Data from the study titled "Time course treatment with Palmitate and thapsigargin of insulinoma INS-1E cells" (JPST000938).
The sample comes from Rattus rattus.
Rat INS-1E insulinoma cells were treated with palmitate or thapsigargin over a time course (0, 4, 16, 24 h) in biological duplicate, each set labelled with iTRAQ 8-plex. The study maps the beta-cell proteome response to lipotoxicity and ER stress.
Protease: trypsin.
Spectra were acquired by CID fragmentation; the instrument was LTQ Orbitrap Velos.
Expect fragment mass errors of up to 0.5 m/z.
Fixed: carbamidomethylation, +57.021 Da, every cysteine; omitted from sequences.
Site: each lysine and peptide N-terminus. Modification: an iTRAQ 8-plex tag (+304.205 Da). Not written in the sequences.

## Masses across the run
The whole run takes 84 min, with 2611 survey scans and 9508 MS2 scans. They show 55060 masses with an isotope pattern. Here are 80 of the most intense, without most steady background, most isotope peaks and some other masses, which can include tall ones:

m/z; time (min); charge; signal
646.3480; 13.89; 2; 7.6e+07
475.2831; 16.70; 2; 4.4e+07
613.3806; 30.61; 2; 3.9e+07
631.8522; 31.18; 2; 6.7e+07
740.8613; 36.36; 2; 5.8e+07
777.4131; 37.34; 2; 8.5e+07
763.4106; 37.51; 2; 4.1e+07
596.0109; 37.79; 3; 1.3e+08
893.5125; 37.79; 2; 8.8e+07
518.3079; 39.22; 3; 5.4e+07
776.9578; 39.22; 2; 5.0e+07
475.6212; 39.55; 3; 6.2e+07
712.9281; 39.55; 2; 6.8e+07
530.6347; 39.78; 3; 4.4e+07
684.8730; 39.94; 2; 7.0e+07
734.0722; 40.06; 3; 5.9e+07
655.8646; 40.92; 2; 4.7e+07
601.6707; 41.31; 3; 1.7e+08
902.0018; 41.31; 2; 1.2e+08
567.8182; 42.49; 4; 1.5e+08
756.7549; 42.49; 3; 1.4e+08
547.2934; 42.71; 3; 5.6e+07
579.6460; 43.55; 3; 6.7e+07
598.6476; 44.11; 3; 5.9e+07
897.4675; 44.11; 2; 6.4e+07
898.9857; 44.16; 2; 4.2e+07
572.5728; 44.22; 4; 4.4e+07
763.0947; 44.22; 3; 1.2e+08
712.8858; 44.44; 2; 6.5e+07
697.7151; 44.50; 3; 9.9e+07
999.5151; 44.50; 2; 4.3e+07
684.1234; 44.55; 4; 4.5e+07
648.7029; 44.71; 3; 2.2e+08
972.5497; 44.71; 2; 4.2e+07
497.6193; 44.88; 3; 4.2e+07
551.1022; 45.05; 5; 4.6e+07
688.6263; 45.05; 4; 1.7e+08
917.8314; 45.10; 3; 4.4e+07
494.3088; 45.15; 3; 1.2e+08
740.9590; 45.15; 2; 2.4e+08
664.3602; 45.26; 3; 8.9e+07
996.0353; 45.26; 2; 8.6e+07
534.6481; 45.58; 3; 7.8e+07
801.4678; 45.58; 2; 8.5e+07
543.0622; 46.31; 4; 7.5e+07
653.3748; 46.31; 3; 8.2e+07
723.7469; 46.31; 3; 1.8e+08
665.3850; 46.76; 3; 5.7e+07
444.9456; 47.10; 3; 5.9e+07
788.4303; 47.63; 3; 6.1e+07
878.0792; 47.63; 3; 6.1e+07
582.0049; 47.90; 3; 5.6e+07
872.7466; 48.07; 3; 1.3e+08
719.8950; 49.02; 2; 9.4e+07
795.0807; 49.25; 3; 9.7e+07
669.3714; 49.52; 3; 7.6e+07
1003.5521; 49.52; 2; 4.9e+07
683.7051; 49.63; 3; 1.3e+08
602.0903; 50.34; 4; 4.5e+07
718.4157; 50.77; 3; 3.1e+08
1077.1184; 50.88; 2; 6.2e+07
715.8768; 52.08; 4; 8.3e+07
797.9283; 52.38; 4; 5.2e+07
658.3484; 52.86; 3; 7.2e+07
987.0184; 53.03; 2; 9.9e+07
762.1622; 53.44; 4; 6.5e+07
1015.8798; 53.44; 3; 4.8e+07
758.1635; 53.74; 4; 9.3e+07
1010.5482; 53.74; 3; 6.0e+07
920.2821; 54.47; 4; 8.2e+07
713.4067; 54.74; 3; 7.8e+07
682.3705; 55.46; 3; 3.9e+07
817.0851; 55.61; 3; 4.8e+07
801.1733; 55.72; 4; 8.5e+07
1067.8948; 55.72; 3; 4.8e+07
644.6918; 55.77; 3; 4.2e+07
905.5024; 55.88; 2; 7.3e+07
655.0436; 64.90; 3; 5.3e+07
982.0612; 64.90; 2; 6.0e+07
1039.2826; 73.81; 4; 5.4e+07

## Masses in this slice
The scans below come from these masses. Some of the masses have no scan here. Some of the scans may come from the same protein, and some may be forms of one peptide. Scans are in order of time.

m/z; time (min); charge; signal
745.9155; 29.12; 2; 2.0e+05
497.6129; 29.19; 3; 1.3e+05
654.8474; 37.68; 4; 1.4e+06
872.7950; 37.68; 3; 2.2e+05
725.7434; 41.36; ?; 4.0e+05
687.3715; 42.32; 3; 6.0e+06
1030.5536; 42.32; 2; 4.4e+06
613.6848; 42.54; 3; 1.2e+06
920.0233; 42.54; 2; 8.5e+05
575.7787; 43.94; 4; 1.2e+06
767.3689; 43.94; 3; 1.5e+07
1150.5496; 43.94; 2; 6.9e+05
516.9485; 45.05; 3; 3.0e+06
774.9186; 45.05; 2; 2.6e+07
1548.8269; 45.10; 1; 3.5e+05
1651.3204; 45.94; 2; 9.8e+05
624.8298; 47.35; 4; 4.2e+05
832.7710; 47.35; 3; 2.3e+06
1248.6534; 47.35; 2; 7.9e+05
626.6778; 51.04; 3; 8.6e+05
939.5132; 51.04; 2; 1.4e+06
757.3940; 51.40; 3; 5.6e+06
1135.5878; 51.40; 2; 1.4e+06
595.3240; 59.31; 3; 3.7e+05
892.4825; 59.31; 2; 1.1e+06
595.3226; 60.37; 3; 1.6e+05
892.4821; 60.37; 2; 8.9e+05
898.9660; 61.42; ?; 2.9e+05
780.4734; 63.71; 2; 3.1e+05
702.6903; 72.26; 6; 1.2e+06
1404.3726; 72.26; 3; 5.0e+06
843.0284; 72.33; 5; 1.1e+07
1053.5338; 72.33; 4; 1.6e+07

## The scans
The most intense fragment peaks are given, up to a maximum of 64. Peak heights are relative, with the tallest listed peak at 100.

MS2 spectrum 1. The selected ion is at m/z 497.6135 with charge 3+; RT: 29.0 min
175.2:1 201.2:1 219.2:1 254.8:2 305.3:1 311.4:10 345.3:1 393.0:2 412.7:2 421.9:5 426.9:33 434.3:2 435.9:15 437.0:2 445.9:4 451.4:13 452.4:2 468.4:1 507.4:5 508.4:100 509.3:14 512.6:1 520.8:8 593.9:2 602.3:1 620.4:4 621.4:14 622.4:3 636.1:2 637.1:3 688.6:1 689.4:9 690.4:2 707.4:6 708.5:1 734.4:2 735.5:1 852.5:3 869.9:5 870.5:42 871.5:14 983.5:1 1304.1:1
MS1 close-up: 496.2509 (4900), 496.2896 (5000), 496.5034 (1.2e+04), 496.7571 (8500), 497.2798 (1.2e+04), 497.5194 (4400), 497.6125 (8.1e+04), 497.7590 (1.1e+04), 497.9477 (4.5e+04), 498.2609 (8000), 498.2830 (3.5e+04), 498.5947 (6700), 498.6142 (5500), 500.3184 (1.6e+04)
Possible sequences:
1) EGESYIGK (0.99)
From: Tubby-like protein (Tulp3, F1M656, Rattus norvegicus)
Interpreted peaks: y(3)++ 311.4, y(4)++ 393.0, b(5)-H2O++ 426.9, b(5)++ 435.9, y(1) 451.4, y(1) M+1 452.4, y(2) 508.4, y(2) M+1 509.3, b(3) 620.4, y(3) 621.4, y(3) M+1 622.4, b(4)-H2O 689.4, b(4)-H2O M+1 690.4, b(4) 707.4, b(4) M+1 708.5, b(5)-H2O 852.5, b(5) 870.5, b(5) M+1 871.5, b(6) 983.5

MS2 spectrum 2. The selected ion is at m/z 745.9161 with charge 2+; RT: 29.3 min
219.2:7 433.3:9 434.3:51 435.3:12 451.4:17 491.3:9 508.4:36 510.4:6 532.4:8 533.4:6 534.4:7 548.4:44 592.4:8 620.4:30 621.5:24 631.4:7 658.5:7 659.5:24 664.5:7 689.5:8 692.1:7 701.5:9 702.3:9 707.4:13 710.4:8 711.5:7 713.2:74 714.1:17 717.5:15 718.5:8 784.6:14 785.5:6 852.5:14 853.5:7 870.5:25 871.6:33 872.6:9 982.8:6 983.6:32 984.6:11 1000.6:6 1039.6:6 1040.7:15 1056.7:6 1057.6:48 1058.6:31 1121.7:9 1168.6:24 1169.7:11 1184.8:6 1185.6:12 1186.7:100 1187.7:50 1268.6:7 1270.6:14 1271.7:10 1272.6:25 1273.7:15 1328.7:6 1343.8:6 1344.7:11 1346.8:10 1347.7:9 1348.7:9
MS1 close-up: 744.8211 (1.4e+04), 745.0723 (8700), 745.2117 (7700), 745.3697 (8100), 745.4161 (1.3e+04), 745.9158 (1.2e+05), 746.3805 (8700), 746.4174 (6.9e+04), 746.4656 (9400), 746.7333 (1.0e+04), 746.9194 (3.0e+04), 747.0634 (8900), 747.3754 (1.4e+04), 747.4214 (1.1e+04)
The same neutral mass as scan 1, at another charge and at about the same time. Recurring here: scan 1's b(3), b(4), b(5), b(6), y(1), y(2) and y(3).
Possible sequences:
1) EGESYIGK (0.99)
From: Tubby-like protein (Tulp3, F1M656, Rattus norvegicus)
Interpreted peaks: y(1)-H2O 433.3, b(1) 434.3, b(1) M+1 435.3, y(1) 451.4, b(2) 491.3, y(2) 508.4, a(3) 592.4, b(3) 620.4, y(3) 621.5, b(4)-H2O 689.5, b(4) 707.4, y(4) 784.6, y(4) M+1 785.5, b(5)-H2O 852.5, b(5) 870.5, y(5) 871.6, y(5) M+1 872.6, b(6) 983.6, b(6) M+1 984.6, y(6) 1000.6, y(7)-H2O 1039.6, b(7) or y(7)-NH3 1040.7, y(7) 1057.6, y(7) M+1 1058.6

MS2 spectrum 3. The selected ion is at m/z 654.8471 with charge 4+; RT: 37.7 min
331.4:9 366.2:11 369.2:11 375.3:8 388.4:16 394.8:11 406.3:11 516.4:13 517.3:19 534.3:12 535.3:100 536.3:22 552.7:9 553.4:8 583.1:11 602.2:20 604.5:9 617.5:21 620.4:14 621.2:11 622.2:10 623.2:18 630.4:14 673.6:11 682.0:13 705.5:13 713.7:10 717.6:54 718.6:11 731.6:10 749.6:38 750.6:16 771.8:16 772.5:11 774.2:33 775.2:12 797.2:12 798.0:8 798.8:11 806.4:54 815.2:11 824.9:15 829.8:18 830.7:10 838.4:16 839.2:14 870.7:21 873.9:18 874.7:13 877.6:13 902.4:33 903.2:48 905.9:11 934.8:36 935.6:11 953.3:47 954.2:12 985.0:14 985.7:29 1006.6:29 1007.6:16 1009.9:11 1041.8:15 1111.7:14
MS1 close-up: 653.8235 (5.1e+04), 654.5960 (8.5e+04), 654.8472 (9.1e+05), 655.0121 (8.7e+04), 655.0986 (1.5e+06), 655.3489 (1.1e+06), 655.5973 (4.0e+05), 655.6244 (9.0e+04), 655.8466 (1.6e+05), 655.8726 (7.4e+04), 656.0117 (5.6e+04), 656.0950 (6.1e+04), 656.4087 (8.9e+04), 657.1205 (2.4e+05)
Possible sequences:
1) TEITGAEIAEEM(ox)EKERR (0.99)
From: Arf-GAP with SH3 domain, ANK repeat and PH domain-containing protein 1 (Asap1, Q1AAU6, Rattus norvegicus)
Interpreted peaks: y(2) 331.4, b(1) 406.3, b(2)-H2O 517.3, b(2) 535.3, b(2) M+1 536.3, a(3) 620.4, b(3)-H2O 630.4, y(9)++ 749.6, b(5) or y(10)++ 806.4, y(11)++ 870.7, b(6) 877.6, y(13)++ 934.8, y(14)++ 985.0, b(7) 1006.6, b(7) M+1 1007.6, y(15)++ 1041.8

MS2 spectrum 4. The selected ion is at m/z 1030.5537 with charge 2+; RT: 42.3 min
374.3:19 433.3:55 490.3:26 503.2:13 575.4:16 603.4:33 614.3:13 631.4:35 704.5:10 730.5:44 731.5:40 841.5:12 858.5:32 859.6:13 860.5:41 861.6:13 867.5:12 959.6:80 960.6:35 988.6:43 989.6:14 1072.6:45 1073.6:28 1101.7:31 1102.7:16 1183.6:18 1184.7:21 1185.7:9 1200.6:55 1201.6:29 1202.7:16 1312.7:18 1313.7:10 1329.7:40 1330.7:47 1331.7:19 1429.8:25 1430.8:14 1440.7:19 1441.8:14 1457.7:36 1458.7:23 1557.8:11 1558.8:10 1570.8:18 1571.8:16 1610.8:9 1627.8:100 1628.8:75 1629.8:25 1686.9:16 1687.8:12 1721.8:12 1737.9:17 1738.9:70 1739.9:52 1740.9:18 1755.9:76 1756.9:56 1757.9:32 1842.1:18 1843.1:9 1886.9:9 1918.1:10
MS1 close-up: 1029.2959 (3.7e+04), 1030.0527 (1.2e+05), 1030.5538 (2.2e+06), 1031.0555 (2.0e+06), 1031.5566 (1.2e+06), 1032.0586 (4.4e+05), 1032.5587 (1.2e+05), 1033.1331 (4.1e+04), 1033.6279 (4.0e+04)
Possible sequences:
1) QGLQEQLTQVQEAQR (0.99)
From: non-specific serine/threonine protein kinase (Cdc42bpg, D3Z837, Rattus norvegicus)
Interpreted peaks: y(3) 374.3, b(1) 433.3, b(2) 490.3, y(4) 503.2, a(3) 575.4, b(3) 603.4, y(5)-NH3 614.3, y(5) 631.4, y(6) 730.5, y(7)-NH3 841.5, y(7) 858.5, y(7) M+1 859.6, b(5) 860.5, b(5) M+1 861.6, y(8) 959.6, y(8) M+1 960.6, b(6) 988.6, b(6) M+1 989.6, y(9) 1072.6, y(9) M+1 1073.6, b(7) 1101.7, b(7) M+1 1102.7, y(10)-NH3 1183.6, b(8)-H2O 1184.7, y(10) 1200.6, y(10) M+1 1201.6, y(11)-NH3 or b(9)-H2O 1312.7, y(11) 1329.7, b(9) 1330.7, b(9) M+1 1331.7, b(10) 1429.8, b(10) M+1 1430.8, y(12)-NH3 1440.7, y(12)-NH3 M+1 1441.8, y(12) 1457.7, y(12) M+1 1458.7, b(11) 1557.8, b(11) M+1 1558.8, y(13) 1570.8, y(13) M+1 1571.8, y(14)-NH3 1610.8, y(14) 1627.8, y(14) M+1 1628.8, b(12) 1686.9, b(12) M+1 1687.8

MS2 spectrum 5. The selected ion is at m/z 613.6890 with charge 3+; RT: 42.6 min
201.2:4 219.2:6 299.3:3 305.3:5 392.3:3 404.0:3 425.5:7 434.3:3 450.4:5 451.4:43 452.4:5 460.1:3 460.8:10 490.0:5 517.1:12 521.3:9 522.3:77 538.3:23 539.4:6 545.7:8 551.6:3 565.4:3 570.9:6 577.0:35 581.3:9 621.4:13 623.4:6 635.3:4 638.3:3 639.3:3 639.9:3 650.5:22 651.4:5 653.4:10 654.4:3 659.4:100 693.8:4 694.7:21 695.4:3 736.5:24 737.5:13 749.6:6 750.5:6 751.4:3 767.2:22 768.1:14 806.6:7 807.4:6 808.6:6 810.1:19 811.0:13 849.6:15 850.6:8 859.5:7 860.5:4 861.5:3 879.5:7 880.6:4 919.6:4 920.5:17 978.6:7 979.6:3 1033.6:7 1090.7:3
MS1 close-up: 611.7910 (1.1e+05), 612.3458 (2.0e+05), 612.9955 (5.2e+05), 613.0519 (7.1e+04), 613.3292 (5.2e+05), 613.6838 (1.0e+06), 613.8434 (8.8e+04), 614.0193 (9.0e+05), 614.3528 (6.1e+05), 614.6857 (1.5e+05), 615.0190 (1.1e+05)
Possible sequences:
1) EM(ox)PEILGQVAK (0.99)
From: TELO2-interacting protein 2 (Tti2, Q66H56, Rattus norvegicus)
Interpreted peaks: y(5)++ 404.0, y(1) 451.4, y(1) M+1 452.4, y(7)++ or b(6)++ 517.1, y(2) 522.3, b(7)++ 545.7, b(2) 581.3, y(3) 621.4, b(9)-H2O++ 650.5, b(9)++ 659.4, b(10)++ or y(10)-H2O++ 694.7, y(4) 749.6, y(5) 806.6, y(6) 919.6, b(5) 920.5, b(6) 1033.6, b(7) 1090.7

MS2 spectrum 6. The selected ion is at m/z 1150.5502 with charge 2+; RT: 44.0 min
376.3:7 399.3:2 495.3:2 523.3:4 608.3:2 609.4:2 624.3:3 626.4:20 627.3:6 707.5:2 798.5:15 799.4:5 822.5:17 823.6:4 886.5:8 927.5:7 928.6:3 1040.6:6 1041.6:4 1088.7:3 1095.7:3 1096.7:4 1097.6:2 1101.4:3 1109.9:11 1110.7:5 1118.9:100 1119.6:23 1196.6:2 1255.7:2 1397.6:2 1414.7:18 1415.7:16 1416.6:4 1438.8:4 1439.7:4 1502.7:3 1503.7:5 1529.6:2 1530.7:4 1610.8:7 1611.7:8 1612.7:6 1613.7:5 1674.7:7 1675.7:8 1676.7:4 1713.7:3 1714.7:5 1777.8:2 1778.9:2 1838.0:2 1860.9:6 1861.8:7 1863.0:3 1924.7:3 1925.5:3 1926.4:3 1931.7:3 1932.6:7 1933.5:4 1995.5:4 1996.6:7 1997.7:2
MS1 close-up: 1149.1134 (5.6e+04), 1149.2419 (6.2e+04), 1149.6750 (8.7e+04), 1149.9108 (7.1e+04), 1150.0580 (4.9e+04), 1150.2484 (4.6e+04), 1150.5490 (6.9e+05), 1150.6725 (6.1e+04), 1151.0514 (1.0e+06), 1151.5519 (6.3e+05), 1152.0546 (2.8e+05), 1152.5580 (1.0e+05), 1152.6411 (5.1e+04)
Possible sequences:
1) AFTM(ox)DCITLEGDQVSHR (0.99)
From: Structural maintenance of chromosomes protein 3 (Smc3, P97690, Rattus norvegicus)
Interpreted peaks: b(1) 376.3, y(3) 399.3, a(2) 495.3, b(2) 523.3, y(5)-H2O 608.3, b(3) 624.3, y(5) 626.4, y(5) M+1 627.3, y(7) 798.5, y(7) M+1 799.4, b(5) 886.5, y(8) 927.5, y(8) M+1 928.6, y(9) 1040.6, y(9) M+1 1041.6, y(12) 1414.7, y(12) M+1 1415.7, b(10) 1502.7, y(13) 1529.6, y(15) 1777.8, y(15) M+1 1778.9

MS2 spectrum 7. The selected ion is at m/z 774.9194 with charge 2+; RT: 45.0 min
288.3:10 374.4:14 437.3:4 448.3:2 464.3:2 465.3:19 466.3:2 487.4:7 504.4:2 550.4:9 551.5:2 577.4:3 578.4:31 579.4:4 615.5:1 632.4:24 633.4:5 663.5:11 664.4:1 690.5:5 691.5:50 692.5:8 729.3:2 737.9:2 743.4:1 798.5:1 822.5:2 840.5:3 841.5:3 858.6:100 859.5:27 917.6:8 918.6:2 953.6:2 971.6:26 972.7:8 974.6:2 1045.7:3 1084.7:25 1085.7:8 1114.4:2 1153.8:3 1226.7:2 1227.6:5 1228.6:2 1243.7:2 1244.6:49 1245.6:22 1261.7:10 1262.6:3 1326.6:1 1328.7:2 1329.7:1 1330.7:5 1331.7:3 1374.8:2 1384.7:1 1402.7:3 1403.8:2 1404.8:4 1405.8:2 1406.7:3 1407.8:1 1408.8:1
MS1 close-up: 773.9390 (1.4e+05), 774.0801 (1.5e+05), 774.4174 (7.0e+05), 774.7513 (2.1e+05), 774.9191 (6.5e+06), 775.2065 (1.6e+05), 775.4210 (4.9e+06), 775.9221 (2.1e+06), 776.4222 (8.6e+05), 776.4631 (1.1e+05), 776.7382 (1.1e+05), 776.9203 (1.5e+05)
Possible sequences:
1) CLLPEGASELR (0.99)
From: Aminopeptidase B (Rnpep, O09175, Rattus norvegicus)
Interpreted peaks: y(2) 288.3, a(1) 437.3, b(1) 465.3, b(1) M+1 466.3, y(4)-NH3 487.4, a(2) 550.4, b(2) 578.4, b(2) M+1 579.4, y(6) 632.4, y(6) M+1 633.4, a(3) 663.5, b(3) 691.5, b(3) M+1 692.5, y(8)-H2O 840.5, y(8)-NH3 841.5, y(8) 858.6, y(8) M+1 859.5, b(5) 917.6, b(5) M+1 918.6, y(9) 971.6, y(9) M+1 972.7, b(6) 974.6, b(7) 1045.7, y(10) 1084.7, y(10) M+1 1085.7, b(9)-H2O 1243.7, b(9)-NH3 1244.6, b(9)-NH3 M+1 1245.6, b(9) 1261.7, b(9) M+1 1262.6, b(10) 1374.8

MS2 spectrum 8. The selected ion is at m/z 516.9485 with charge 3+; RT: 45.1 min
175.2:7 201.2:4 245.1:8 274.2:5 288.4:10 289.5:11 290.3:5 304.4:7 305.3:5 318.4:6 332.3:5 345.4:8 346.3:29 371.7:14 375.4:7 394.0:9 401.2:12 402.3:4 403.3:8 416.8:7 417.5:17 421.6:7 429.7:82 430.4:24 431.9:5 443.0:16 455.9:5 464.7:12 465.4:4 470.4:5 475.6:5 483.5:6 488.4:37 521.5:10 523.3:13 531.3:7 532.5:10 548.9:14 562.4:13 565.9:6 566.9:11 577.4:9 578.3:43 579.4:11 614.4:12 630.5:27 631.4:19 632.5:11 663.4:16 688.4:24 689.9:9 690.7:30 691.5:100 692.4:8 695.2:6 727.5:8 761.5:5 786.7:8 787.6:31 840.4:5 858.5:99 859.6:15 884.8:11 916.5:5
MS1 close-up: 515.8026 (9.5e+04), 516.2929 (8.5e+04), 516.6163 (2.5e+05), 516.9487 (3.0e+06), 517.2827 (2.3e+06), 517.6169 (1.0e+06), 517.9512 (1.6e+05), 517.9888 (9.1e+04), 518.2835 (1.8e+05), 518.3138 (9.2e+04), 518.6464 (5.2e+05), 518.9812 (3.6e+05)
Same neutral mass as scan 7, in a different charge state and at about the same time. Recurring here: that scan's b(1), b(2), b(3) and y(8).
Possible sequences:
1) CLLPEGASELR (0.99)
From: Aminopeptidase B (Rnpep, O09175, Rattus norvegicus)
Interpreted peaks: y(1) 175.2, y(2) or y(5)++ 288.4, y(3) 417.5, y(8)++ 429.7, b(1) 465.4, b(7)++ 523.3, b(8)++ 566.9, b(2) 578.3, b(2) M+1 579.4, b(3) 691.5, b(3) M+1 692.4, y(7) 761.5, y(8) 858.5, y(8) M+1 859.6

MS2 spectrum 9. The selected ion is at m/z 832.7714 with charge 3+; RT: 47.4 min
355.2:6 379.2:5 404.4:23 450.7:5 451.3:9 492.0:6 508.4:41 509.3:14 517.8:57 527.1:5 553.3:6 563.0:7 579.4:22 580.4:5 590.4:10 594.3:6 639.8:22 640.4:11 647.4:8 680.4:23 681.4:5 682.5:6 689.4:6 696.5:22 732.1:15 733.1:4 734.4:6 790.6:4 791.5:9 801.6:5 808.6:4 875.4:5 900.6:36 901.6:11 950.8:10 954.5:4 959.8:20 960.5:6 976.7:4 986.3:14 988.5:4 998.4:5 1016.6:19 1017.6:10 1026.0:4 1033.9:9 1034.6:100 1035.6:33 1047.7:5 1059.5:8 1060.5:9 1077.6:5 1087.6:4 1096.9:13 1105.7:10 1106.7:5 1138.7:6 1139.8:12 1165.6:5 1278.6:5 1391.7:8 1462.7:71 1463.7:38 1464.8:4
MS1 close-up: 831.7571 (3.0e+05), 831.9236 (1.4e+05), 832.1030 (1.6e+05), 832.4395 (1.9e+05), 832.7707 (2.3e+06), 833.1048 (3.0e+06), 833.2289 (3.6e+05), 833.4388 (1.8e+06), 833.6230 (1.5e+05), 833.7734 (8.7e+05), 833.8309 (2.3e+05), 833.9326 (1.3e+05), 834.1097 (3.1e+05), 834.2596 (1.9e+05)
Possible sequences:
1) VGEGPGVCW(diox)LAPEQTAGK (0.90)
From: Aminopeptidase B (Rnpep, O09175, Rattus norvegicus)
Interpreted peaks: b(1) 404.4, y(1) 451.3, y(2) 508.4, y(2) M+1 509.3, y(7)++ 517.8, y(8)++ 553.3, y(3) 579.4, y(3) M+1 580.4, b(3) 590.4, b(9)++ 639.8, b(4) 647.4, y(4) 680.4, y(4) M+1 681.4, b(10)++ 696.5, b(11)++ 732.1, y(5)-NH3 791.5, b(6) 801.6, y(5) 808.6, b(7) 900.6, b(7) M+1 901.6, b(15)++ 959.8, y(7)-H2O 1016.6, y(7) 1034.6, y(7) M+1 1035.6, b(8) 1060.5, y(8)-H2O 1087.6, y(8) 1105.7, y(8) M+1 1106.7, b(9) 1278.6, b(10) 1391.7, b(11) 1462.7, b(11) M+1 1463.7

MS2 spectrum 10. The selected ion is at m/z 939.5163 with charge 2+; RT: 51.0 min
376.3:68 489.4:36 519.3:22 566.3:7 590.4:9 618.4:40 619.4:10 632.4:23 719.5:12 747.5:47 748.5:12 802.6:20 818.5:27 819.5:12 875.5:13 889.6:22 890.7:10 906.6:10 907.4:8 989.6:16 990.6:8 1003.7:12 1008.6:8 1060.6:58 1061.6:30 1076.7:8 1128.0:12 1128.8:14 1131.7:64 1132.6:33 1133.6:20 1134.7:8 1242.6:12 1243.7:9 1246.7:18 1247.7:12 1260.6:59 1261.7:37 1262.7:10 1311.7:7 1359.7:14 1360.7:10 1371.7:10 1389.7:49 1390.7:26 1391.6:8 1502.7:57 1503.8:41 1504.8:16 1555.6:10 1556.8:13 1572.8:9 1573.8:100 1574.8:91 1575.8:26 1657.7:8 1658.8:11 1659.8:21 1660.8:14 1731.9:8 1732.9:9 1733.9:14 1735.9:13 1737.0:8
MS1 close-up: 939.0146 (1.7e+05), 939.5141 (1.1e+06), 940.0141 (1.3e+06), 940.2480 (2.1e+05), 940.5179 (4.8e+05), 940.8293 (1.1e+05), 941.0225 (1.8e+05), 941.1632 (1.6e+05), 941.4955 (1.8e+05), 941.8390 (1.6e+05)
Possible sequences:
1) ALEEAGNSGILSLSGR (0.99)
From: Leucine rich repeats and calponin homology domain containing 2 (Lrch2, A0ABK0LZI9, Rattus norvegicus)
Interpreted peaks: b(1) 376.3, b(2) 489.4, y(5) 519.3, y(12)++ 566.3, a(3) 590.4, b(3) 618.4, b(3) M+1 619.4, y(6) 632.4, a(4) 719.5, b(4) 747.5, b(4) M+1 748.5, y(8) 802.6, b(5) 818.5, b(5) M+1 819.5, b(6) 875.5, y(9) 889.6, y(9) M+1 890.7, b(7) 989.6, b(7) M+1 990.6, y(10) 1003.7, y(11) 1060.6, y(11) M+1 1061.6, b(8) 1076.7, y(12) 1131.7, y(12) M+1 1132.6, y(13)-H2O 1242.6, b(10) 1246.7, b(10) M+1 1247.7, y(13) 1260.6, y(13) M+1 1261.7, b(11) 1359.7, b(11) M+1 1360.7, y(14)-H2O 1371.7, y(14) 1389.7, y(14) M+1 1390.7, y(15) 1502.7, y(15) M+1 1503.8

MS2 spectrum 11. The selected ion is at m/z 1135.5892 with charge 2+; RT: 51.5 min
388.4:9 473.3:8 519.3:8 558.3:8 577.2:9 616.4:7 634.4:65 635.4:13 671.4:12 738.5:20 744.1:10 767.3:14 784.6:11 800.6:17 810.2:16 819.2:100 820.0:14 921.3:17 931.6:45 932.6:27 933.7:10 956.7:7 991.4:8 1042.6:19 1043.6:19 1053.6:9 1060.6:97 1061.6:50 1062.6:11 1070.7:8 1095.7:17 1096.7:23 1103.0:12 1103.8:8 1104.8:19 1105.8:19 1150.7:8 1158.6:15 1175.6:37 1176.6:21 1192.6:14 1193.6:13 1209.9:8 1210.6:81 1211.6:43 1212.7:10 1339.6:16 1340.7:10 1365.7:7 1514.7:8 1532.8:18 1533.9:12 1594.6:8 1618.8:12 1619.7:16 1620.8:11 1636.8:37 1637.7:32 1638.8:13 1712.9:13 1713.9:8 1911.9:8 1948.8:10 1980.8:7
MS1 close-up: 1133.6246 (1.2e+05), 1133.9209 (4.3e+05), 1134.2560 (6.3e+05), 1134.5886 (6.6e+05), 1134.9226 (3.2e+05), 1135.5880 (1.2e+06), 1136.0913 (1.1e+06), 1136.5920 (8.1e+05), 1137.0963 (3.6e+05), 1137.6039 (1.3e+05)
Possible sequences:
1) TLDSW(diox)RDEFLIQASPR (0.85)
2) another sequence or form (0.15)
From: Ras-related protein Rab-7a (Rab7a, P09527, Rattus norvegicus)
Interpreted peaks: b(2) 519.3, y(5) 558.3, b(3)-H2O 616.4, b(3) 634.4, b(3) M+1 635.4, y(6) 671.4, b(9)++ 744.1, y(7) 784.6, b(10)++ 800.6, y(13)-H2O++ 810.2, y(13)++ 819.2, y(8) 931.6, y(8) M+1 932.6, b(13)++ 956.7, y(9)-H2O 1042.6, y(9) 1060.6, y(9) M+1 1061.6, b(6) 1095.7, y(10)-NH3 1158.6, y(10) 1175.6, y(10) M+1 1176.6, b(7)-H2O 1192.6, b(7) 1210.6, b(7) M+1 1211.6, b(8) 1339.6, b(8) M+1 1340.7, y(12)-NH3 1532.8, y(12)-NH3 M+1 1533.9, y(13)-H2O 1618.8, y(13)-NH3 1619.7, y(13)-NH3 M+1 1620.8, y(13) 1636.8, y(13) M+1 1637.7, b(11) 1712.9, b(11) M+1 1713.9, b(13) 1911.9

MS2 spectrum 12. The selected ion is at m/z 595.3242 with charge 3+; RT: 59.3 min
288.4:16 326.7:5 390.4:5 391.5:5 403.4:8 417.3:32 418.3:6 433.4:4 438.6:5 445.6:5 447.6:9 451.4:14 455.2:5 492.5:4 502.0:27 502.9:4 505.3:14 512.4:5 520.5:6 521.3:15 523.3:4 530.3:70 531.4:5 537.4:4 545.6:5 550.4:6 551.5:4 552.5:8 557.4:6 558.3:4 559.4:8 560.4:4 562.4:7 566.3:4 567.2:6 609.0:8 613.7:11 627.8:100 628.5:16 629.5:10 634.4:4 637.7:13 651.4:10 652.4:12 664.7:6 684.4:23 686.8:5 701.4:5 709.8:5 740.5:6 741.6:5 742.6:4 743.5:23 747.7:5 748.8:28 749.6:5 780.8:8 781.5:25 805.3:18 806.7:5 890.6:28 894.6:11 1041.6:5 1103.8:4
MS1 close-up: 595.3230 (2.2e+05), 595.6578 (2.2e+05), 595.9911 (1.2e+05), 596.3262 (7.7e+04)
Possible sequences:
1) SIM(ox)ELM(ox)NVLELR (0.99)
From: Structural maintenance of chromosomes protein 3 (Smc3, P97690, Rattus norvegicus)
Interpreted peaks: y(2) 288.4, y(3) 417.3, y(3) M+1 418.3, b(2) 505.3, b(6)++ 521.3, y(4) 530.3, y(4) M+1 531.4, b(8)++ 627.8, y(5) 629.5, b(3)-H2O 634.4, b(3) 652.4, b(9)++ 684.4, y(6) 743.5, b(10)++ 748.8, b(4) 781.5, y(7) 890.6, b(5) 894.6, b(6) 1041.6

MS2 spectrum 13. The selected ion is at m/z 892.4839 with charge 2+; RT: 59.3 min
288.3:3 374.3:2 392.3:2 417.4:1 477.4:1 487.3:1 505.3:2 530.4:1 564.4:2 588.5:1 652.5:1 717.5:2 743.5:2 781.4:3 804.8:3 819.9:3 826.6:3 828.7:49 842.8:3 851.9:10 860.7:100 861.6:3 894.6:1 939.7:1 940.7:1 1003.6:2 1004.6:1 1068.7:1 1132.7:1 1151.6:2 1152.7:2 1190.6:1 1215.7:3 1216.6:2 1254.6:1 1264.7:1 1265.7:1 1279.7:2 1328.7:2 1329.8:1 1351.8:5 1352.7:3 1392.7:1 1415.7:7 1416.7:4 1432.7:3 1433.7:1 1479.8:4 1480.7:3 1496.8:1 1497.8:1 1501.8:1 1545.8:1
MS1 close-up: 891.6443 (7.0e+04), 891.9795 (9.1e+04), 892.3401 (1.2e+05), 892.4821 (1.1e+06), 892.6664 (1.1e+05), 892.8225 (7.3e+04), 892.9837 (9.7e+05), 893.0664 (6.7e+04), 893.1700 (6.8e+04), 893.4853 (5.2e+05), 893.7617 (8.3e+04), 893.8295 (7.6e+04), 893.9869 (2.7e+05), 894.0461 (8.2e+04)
Same neutral mass as scan 12, at another charge and at about the same time. Shared peaks include scan 12's b(4), y(2) and y(4).
Possible sequences:
1) SIM(ox)ELM(ox)NVLELR (0.90)
From: Structural maintenance of chromosomes protein 3 (Smc3, P97690, Rattus norvegicus)
Interpreted peaks: y(2) 288.3, b(1) 392.3, y(4) 530.4, b(4) 781.4, y(8) 1003.6, y(8) M+1 1004.6, b(10)-NH3 1479.8, b(10)-NH3 M+1 1480.7, b(10) 1496.8, b(10) M+1 1497.8

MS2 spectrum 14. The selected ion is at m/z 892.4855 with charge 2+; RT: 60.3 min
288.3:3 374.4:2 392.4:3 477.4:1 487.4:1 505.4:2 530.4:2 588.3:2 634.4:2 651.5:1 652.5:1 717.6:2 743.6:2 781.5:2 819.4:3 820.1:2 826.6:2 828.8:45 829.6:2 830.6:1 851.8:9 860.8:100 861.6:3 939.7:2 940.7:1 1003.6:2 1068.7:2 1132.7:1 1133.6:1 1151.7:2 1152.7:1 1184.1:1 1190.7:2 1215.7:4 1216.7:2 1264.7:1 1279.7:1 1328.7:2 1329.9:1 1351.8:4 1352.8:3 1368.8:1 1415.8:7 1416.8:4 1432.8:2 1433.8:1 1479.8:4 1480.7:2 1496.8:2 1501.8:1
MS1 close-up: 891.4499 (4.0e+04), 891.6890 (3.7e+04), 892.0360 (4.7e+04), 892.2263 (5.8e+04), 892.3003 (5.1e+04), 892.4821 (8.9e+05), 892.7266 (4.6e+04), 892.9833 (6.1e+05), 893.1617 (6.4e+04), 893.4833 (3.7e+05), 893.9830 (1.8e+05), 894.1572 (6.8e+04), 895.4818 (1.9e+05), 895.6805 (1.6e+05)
The same precursor as scan 13. Shared peaks include that scan's b(1), b(4), y(2) and y(8).
Possible sequences:
1) SIM(ox)ELM(ox)NVLELR (0.90)
From: Structural maintenance of chromosomes protein 3 (Smc3, P97690, Rattus norvegicus)
Interpreted peaks: y(2) 288.3, b(1) 392.4, b(2) 505.4, y(6) 743.6, b(4) 781.5, y(8) 1003.6, b(10)-NH3 1479.8, b(10)-NH3 M+1 1480.7

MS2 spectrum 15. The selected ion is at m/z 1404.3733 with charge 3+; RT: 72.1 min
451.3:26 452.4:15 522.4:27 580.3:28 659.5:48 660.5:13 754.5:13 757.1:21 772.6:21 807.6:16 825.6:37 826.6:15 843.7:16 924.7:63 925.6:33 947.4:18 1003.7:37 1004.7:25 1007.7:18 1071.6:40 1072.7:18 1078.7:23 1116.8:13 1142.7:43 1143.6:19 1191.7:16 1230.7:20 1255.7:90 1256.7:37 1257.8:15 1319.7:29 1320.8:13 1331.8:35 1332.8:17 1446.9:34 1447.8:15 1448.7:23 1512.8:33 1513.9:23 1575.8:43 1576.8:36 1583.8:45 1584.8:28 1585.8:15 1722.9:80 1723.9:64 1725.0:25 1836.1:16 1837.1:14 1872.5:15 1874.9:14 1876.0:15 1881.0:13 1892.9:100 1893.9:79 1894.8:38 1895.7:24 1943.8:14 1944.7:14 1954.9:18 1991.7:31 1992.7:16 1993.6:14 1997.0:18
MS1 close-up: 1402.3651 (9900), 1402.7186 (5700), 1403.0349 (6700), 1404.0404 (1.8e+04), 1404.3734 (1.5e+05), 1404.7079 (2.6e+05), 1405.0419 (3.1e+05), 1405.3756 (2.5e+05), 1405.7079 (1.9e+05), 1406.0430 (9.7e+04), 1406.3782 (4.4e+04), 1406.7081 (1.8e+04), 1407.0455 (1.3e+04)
Possible sequences:
1) FQSSAVM(ox)ALQEACEAYLVGLFEDTNLCAIHAK (0.99)
From: Histone H3.1 (Q6LED0, Rattus norvegicus)
Interpreted peaks: y(1) 451.3, y(2) 522.4, b(2) 580.3, y(3) 659.5, y(3) M+1 660.5, b(4) or y(4)-H2O 754.5, y(17)+++ or b(11)++ 757.1, y(4) 772.6, b(5) or y(5)-H2O 825.6, b(6) 924.7, b(6) M+1 925.6, y(6) 1003.7, y(6) M+1 1004.7, b(7) 1071.6, b(7) M+1 1072.7, y(7) 1116.8, b(8) 1142.7, b(8) M+1 1143.6, y(8) 1230.7, b(9) 1255.7, b(9) M+1 1256.7, y(9) 1331.8, y(9) M+1 1332.8, y(10) 1446.9, y(10) M+1 1447.8, b(11) 1512.8, b(11) M+1 1513.9, y(11) 1575.8, y(11) M+1 1576.8, b(12) 1583.8, b(12) M+1 1584.8, y(12) 1722.9, y(12) M+1 1723.9, y(13) 1836.1, y(13) M+1 1837.1, y(14) 1892.9, y(14) M+1 1893.9, b(15) 1943.8, b(15) M+1 1944.7

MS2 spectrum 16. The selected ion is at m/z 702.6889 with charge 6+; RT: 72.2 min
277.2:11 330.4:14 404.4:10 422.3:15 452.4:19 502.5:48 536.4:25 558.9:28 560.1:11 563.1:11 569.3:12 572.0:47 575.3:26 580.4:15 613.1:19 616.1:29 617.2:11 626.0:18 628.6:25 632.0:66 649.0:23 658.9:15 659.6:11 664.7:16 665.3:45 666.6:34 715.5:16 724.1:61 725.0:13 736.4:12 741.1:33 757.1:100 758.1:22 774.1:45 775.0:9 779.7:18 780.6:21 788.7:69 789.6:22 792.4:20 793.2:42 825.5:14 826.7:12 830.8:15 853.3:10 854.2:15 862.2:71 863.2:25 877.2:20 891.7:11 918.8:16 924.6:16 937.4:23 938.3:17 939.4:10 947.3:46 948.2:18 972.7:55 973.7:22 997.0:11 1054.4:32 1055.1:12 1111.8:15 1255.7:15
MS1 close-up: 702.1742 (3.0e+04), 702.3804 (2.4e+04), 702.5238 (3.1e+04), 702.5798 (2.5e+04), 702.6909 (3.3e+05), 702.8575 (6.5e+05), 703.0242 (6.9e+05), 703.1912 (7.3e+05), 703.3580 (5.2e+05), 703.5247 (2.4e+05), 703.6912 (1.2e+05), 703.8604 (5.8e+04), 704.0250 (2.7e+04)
Same neutral mass as scan 15, in a different charge state and at about the same time. Shared peaks include scan 15's b(2), b(6), b(9) and y(3).
Possible sequences:
1) FQSSAVM(ox)ALQEACEAYLVGLFEDTNLCAIHAK (0.99)
From: Histone H3.1 (Q6LED0, Rattus norvegicus)
Interpreted peaks: y(3)++ 330.4, y(5)++ 422.3, b(1) 452.4, y(6)++ 502.5, y(7)++ 558.9, b(8)++ 572.0, b(2) 580.4, y(8)++ 616.1, y(3) 659.6, y(9)++ 666.6, y(10)++ 724.1, b(4)-H2O 736.4, y(17)+++ or b(11)++ 757.1, y(18)+++ 780.6, y(11)++ 788.7, b(5) or y(5)-H2O 825.5, y(12)++ 862.2, b(6) 924.6, y(14)++ 947.3, b(15)++ 972.7, b(16)++ 1054.4, b(9) 1255.7

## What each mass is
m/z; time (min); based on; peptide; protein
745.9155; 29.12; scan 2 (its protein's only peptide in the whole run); EGESYIGK; Tulp3 (rests on one peptide)
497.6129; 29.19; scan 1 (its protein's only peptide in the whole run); EGESYIGK; Tulp3 (rests on one peptide)
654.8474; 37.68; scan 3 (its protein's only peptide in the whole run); TEITGAEIAEEM(ox)EKERR; Asap1 (rests on one peptide)
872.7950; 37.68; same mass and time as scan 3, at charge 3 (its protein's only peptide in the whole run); TEITGAEIAEEM(ox)EKERR; Asap1 (rests on one peptide)
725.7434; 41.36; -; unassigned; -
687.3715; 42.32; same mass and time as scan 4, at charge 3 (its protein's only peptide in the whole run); QGLQEQLTQVQEAQR; Cdc42bpg (rests on one peptide)
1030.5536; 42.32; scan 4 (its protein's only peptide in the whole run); QGLQEQLTQVQEAQR; Cdc42bpg (rests on one peptide)
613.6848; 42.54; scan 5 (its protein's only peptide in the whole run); EM(ox)PEILGQVAK; Tti2 (rests on one peptide)
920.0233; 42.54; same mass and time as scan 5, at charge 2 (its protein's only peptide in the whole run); EM(ox)PEILGQVAK; Tti2 (rests on one peptide)
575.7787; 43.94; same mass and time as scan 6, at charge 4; AFTM(ox)DCITLEGDQVSHR; Smc3
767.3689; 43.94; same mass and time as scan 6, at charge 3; AFTM(ox)DCITLEGDQVSHR; Smc3
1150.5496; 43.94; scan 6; AFTM(ox)DCITLEGDQVSHR; Smc3
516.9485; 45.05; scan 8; CLLPEGASELR; Rnpep
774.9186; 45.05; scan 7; CLLPEGASELR; Rnpep
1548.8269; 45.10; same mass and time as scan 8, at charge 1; CLLPEGASELR; Rnpep
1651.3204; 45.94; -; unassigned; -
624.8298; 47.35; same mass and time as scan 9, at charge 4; VGEGPGVCW(diox)LAPEQTAGK; Rnpep
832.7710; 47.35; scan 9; VGEGPGVCW(diox)LAPEQTAGK; Rnpep
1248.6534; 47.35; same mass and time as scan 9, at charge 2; VGEGPGVCW(diox)LAPEQTAGK; Rnpep
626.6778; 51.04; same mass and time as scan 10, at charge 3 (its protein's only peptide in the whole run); ALEEAGNSGILSLSGR; Lrch2 (rests on one peptide)
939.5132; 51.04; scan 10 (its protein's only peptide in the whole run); ALEEAGNSGILSLSGR; Lrch2 (rests on one peptide)
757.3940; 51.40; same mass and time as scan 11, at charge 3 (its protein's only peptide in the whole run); TLDSW(diox)RDEFLIQASPR; Rab7a (rests on one peptide)
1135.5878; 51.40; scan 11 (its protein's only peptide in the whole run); TLDSW(diox)RDEFLIQASPR; Rab7a (rests on one peptide)
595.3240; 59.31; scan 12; SIM(ox)ELM(ox)NVLELR; Smc3
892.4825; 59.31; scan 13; SIM(ox)ELM(ox)NVLELR; Smc3
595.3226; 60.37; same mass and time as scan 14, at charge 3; SIM(ox)ELM(ox)NVLELR; Smc3
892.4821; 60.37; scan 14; SIM(ox)ELM(ox)NVLELR; Smc3
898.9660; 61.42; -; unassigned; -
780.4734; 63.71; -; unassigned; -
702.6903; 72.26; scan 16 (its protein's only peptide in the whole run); FQSSAVM(ox)ALQEACEAYLVGLFEDTNLCAIHAK; Histone H3.1 (Q6LED0) (rests on one peptide)
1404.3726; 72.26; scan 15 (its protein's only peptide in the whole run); FQSSAVM(ox)ALQEACEAYLVGLFEDTNLCAIHAK; Histone H3.1 (Q6LED0) (rests on one peptide)
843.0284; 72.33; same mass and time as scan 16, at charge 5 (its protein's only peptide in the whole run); FQSSAVM(ox)ALQEACEAYLVGLFEDTNLCAIHAK; Histone H3.1 (Q6LED0) (rests on one peptide)
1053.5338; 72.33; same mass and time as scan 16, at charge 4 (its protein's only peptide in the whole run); FQSSAVM(ox)ALQEACEAYLVGLFEDTNLCAIHAK; Histone H3.1 (Q6LED0) (rests on one peptide)

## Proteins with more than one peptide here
- Scans 6, 12, 13 and 14: 2 peptides of Structural maintenance of chromosomes protein 3 (Smc3, P97690, Rattus norvegicus). These scans cover residues 645-661 and 1013-1024 of its 1191 residues.
- Scans 7, 8 and 9: 2 peptides of Aminopeptidase B (Rnpep, O09175, Rattus norvegicus). These scans cover residues 69-79 and 144-161 of its 650 residues.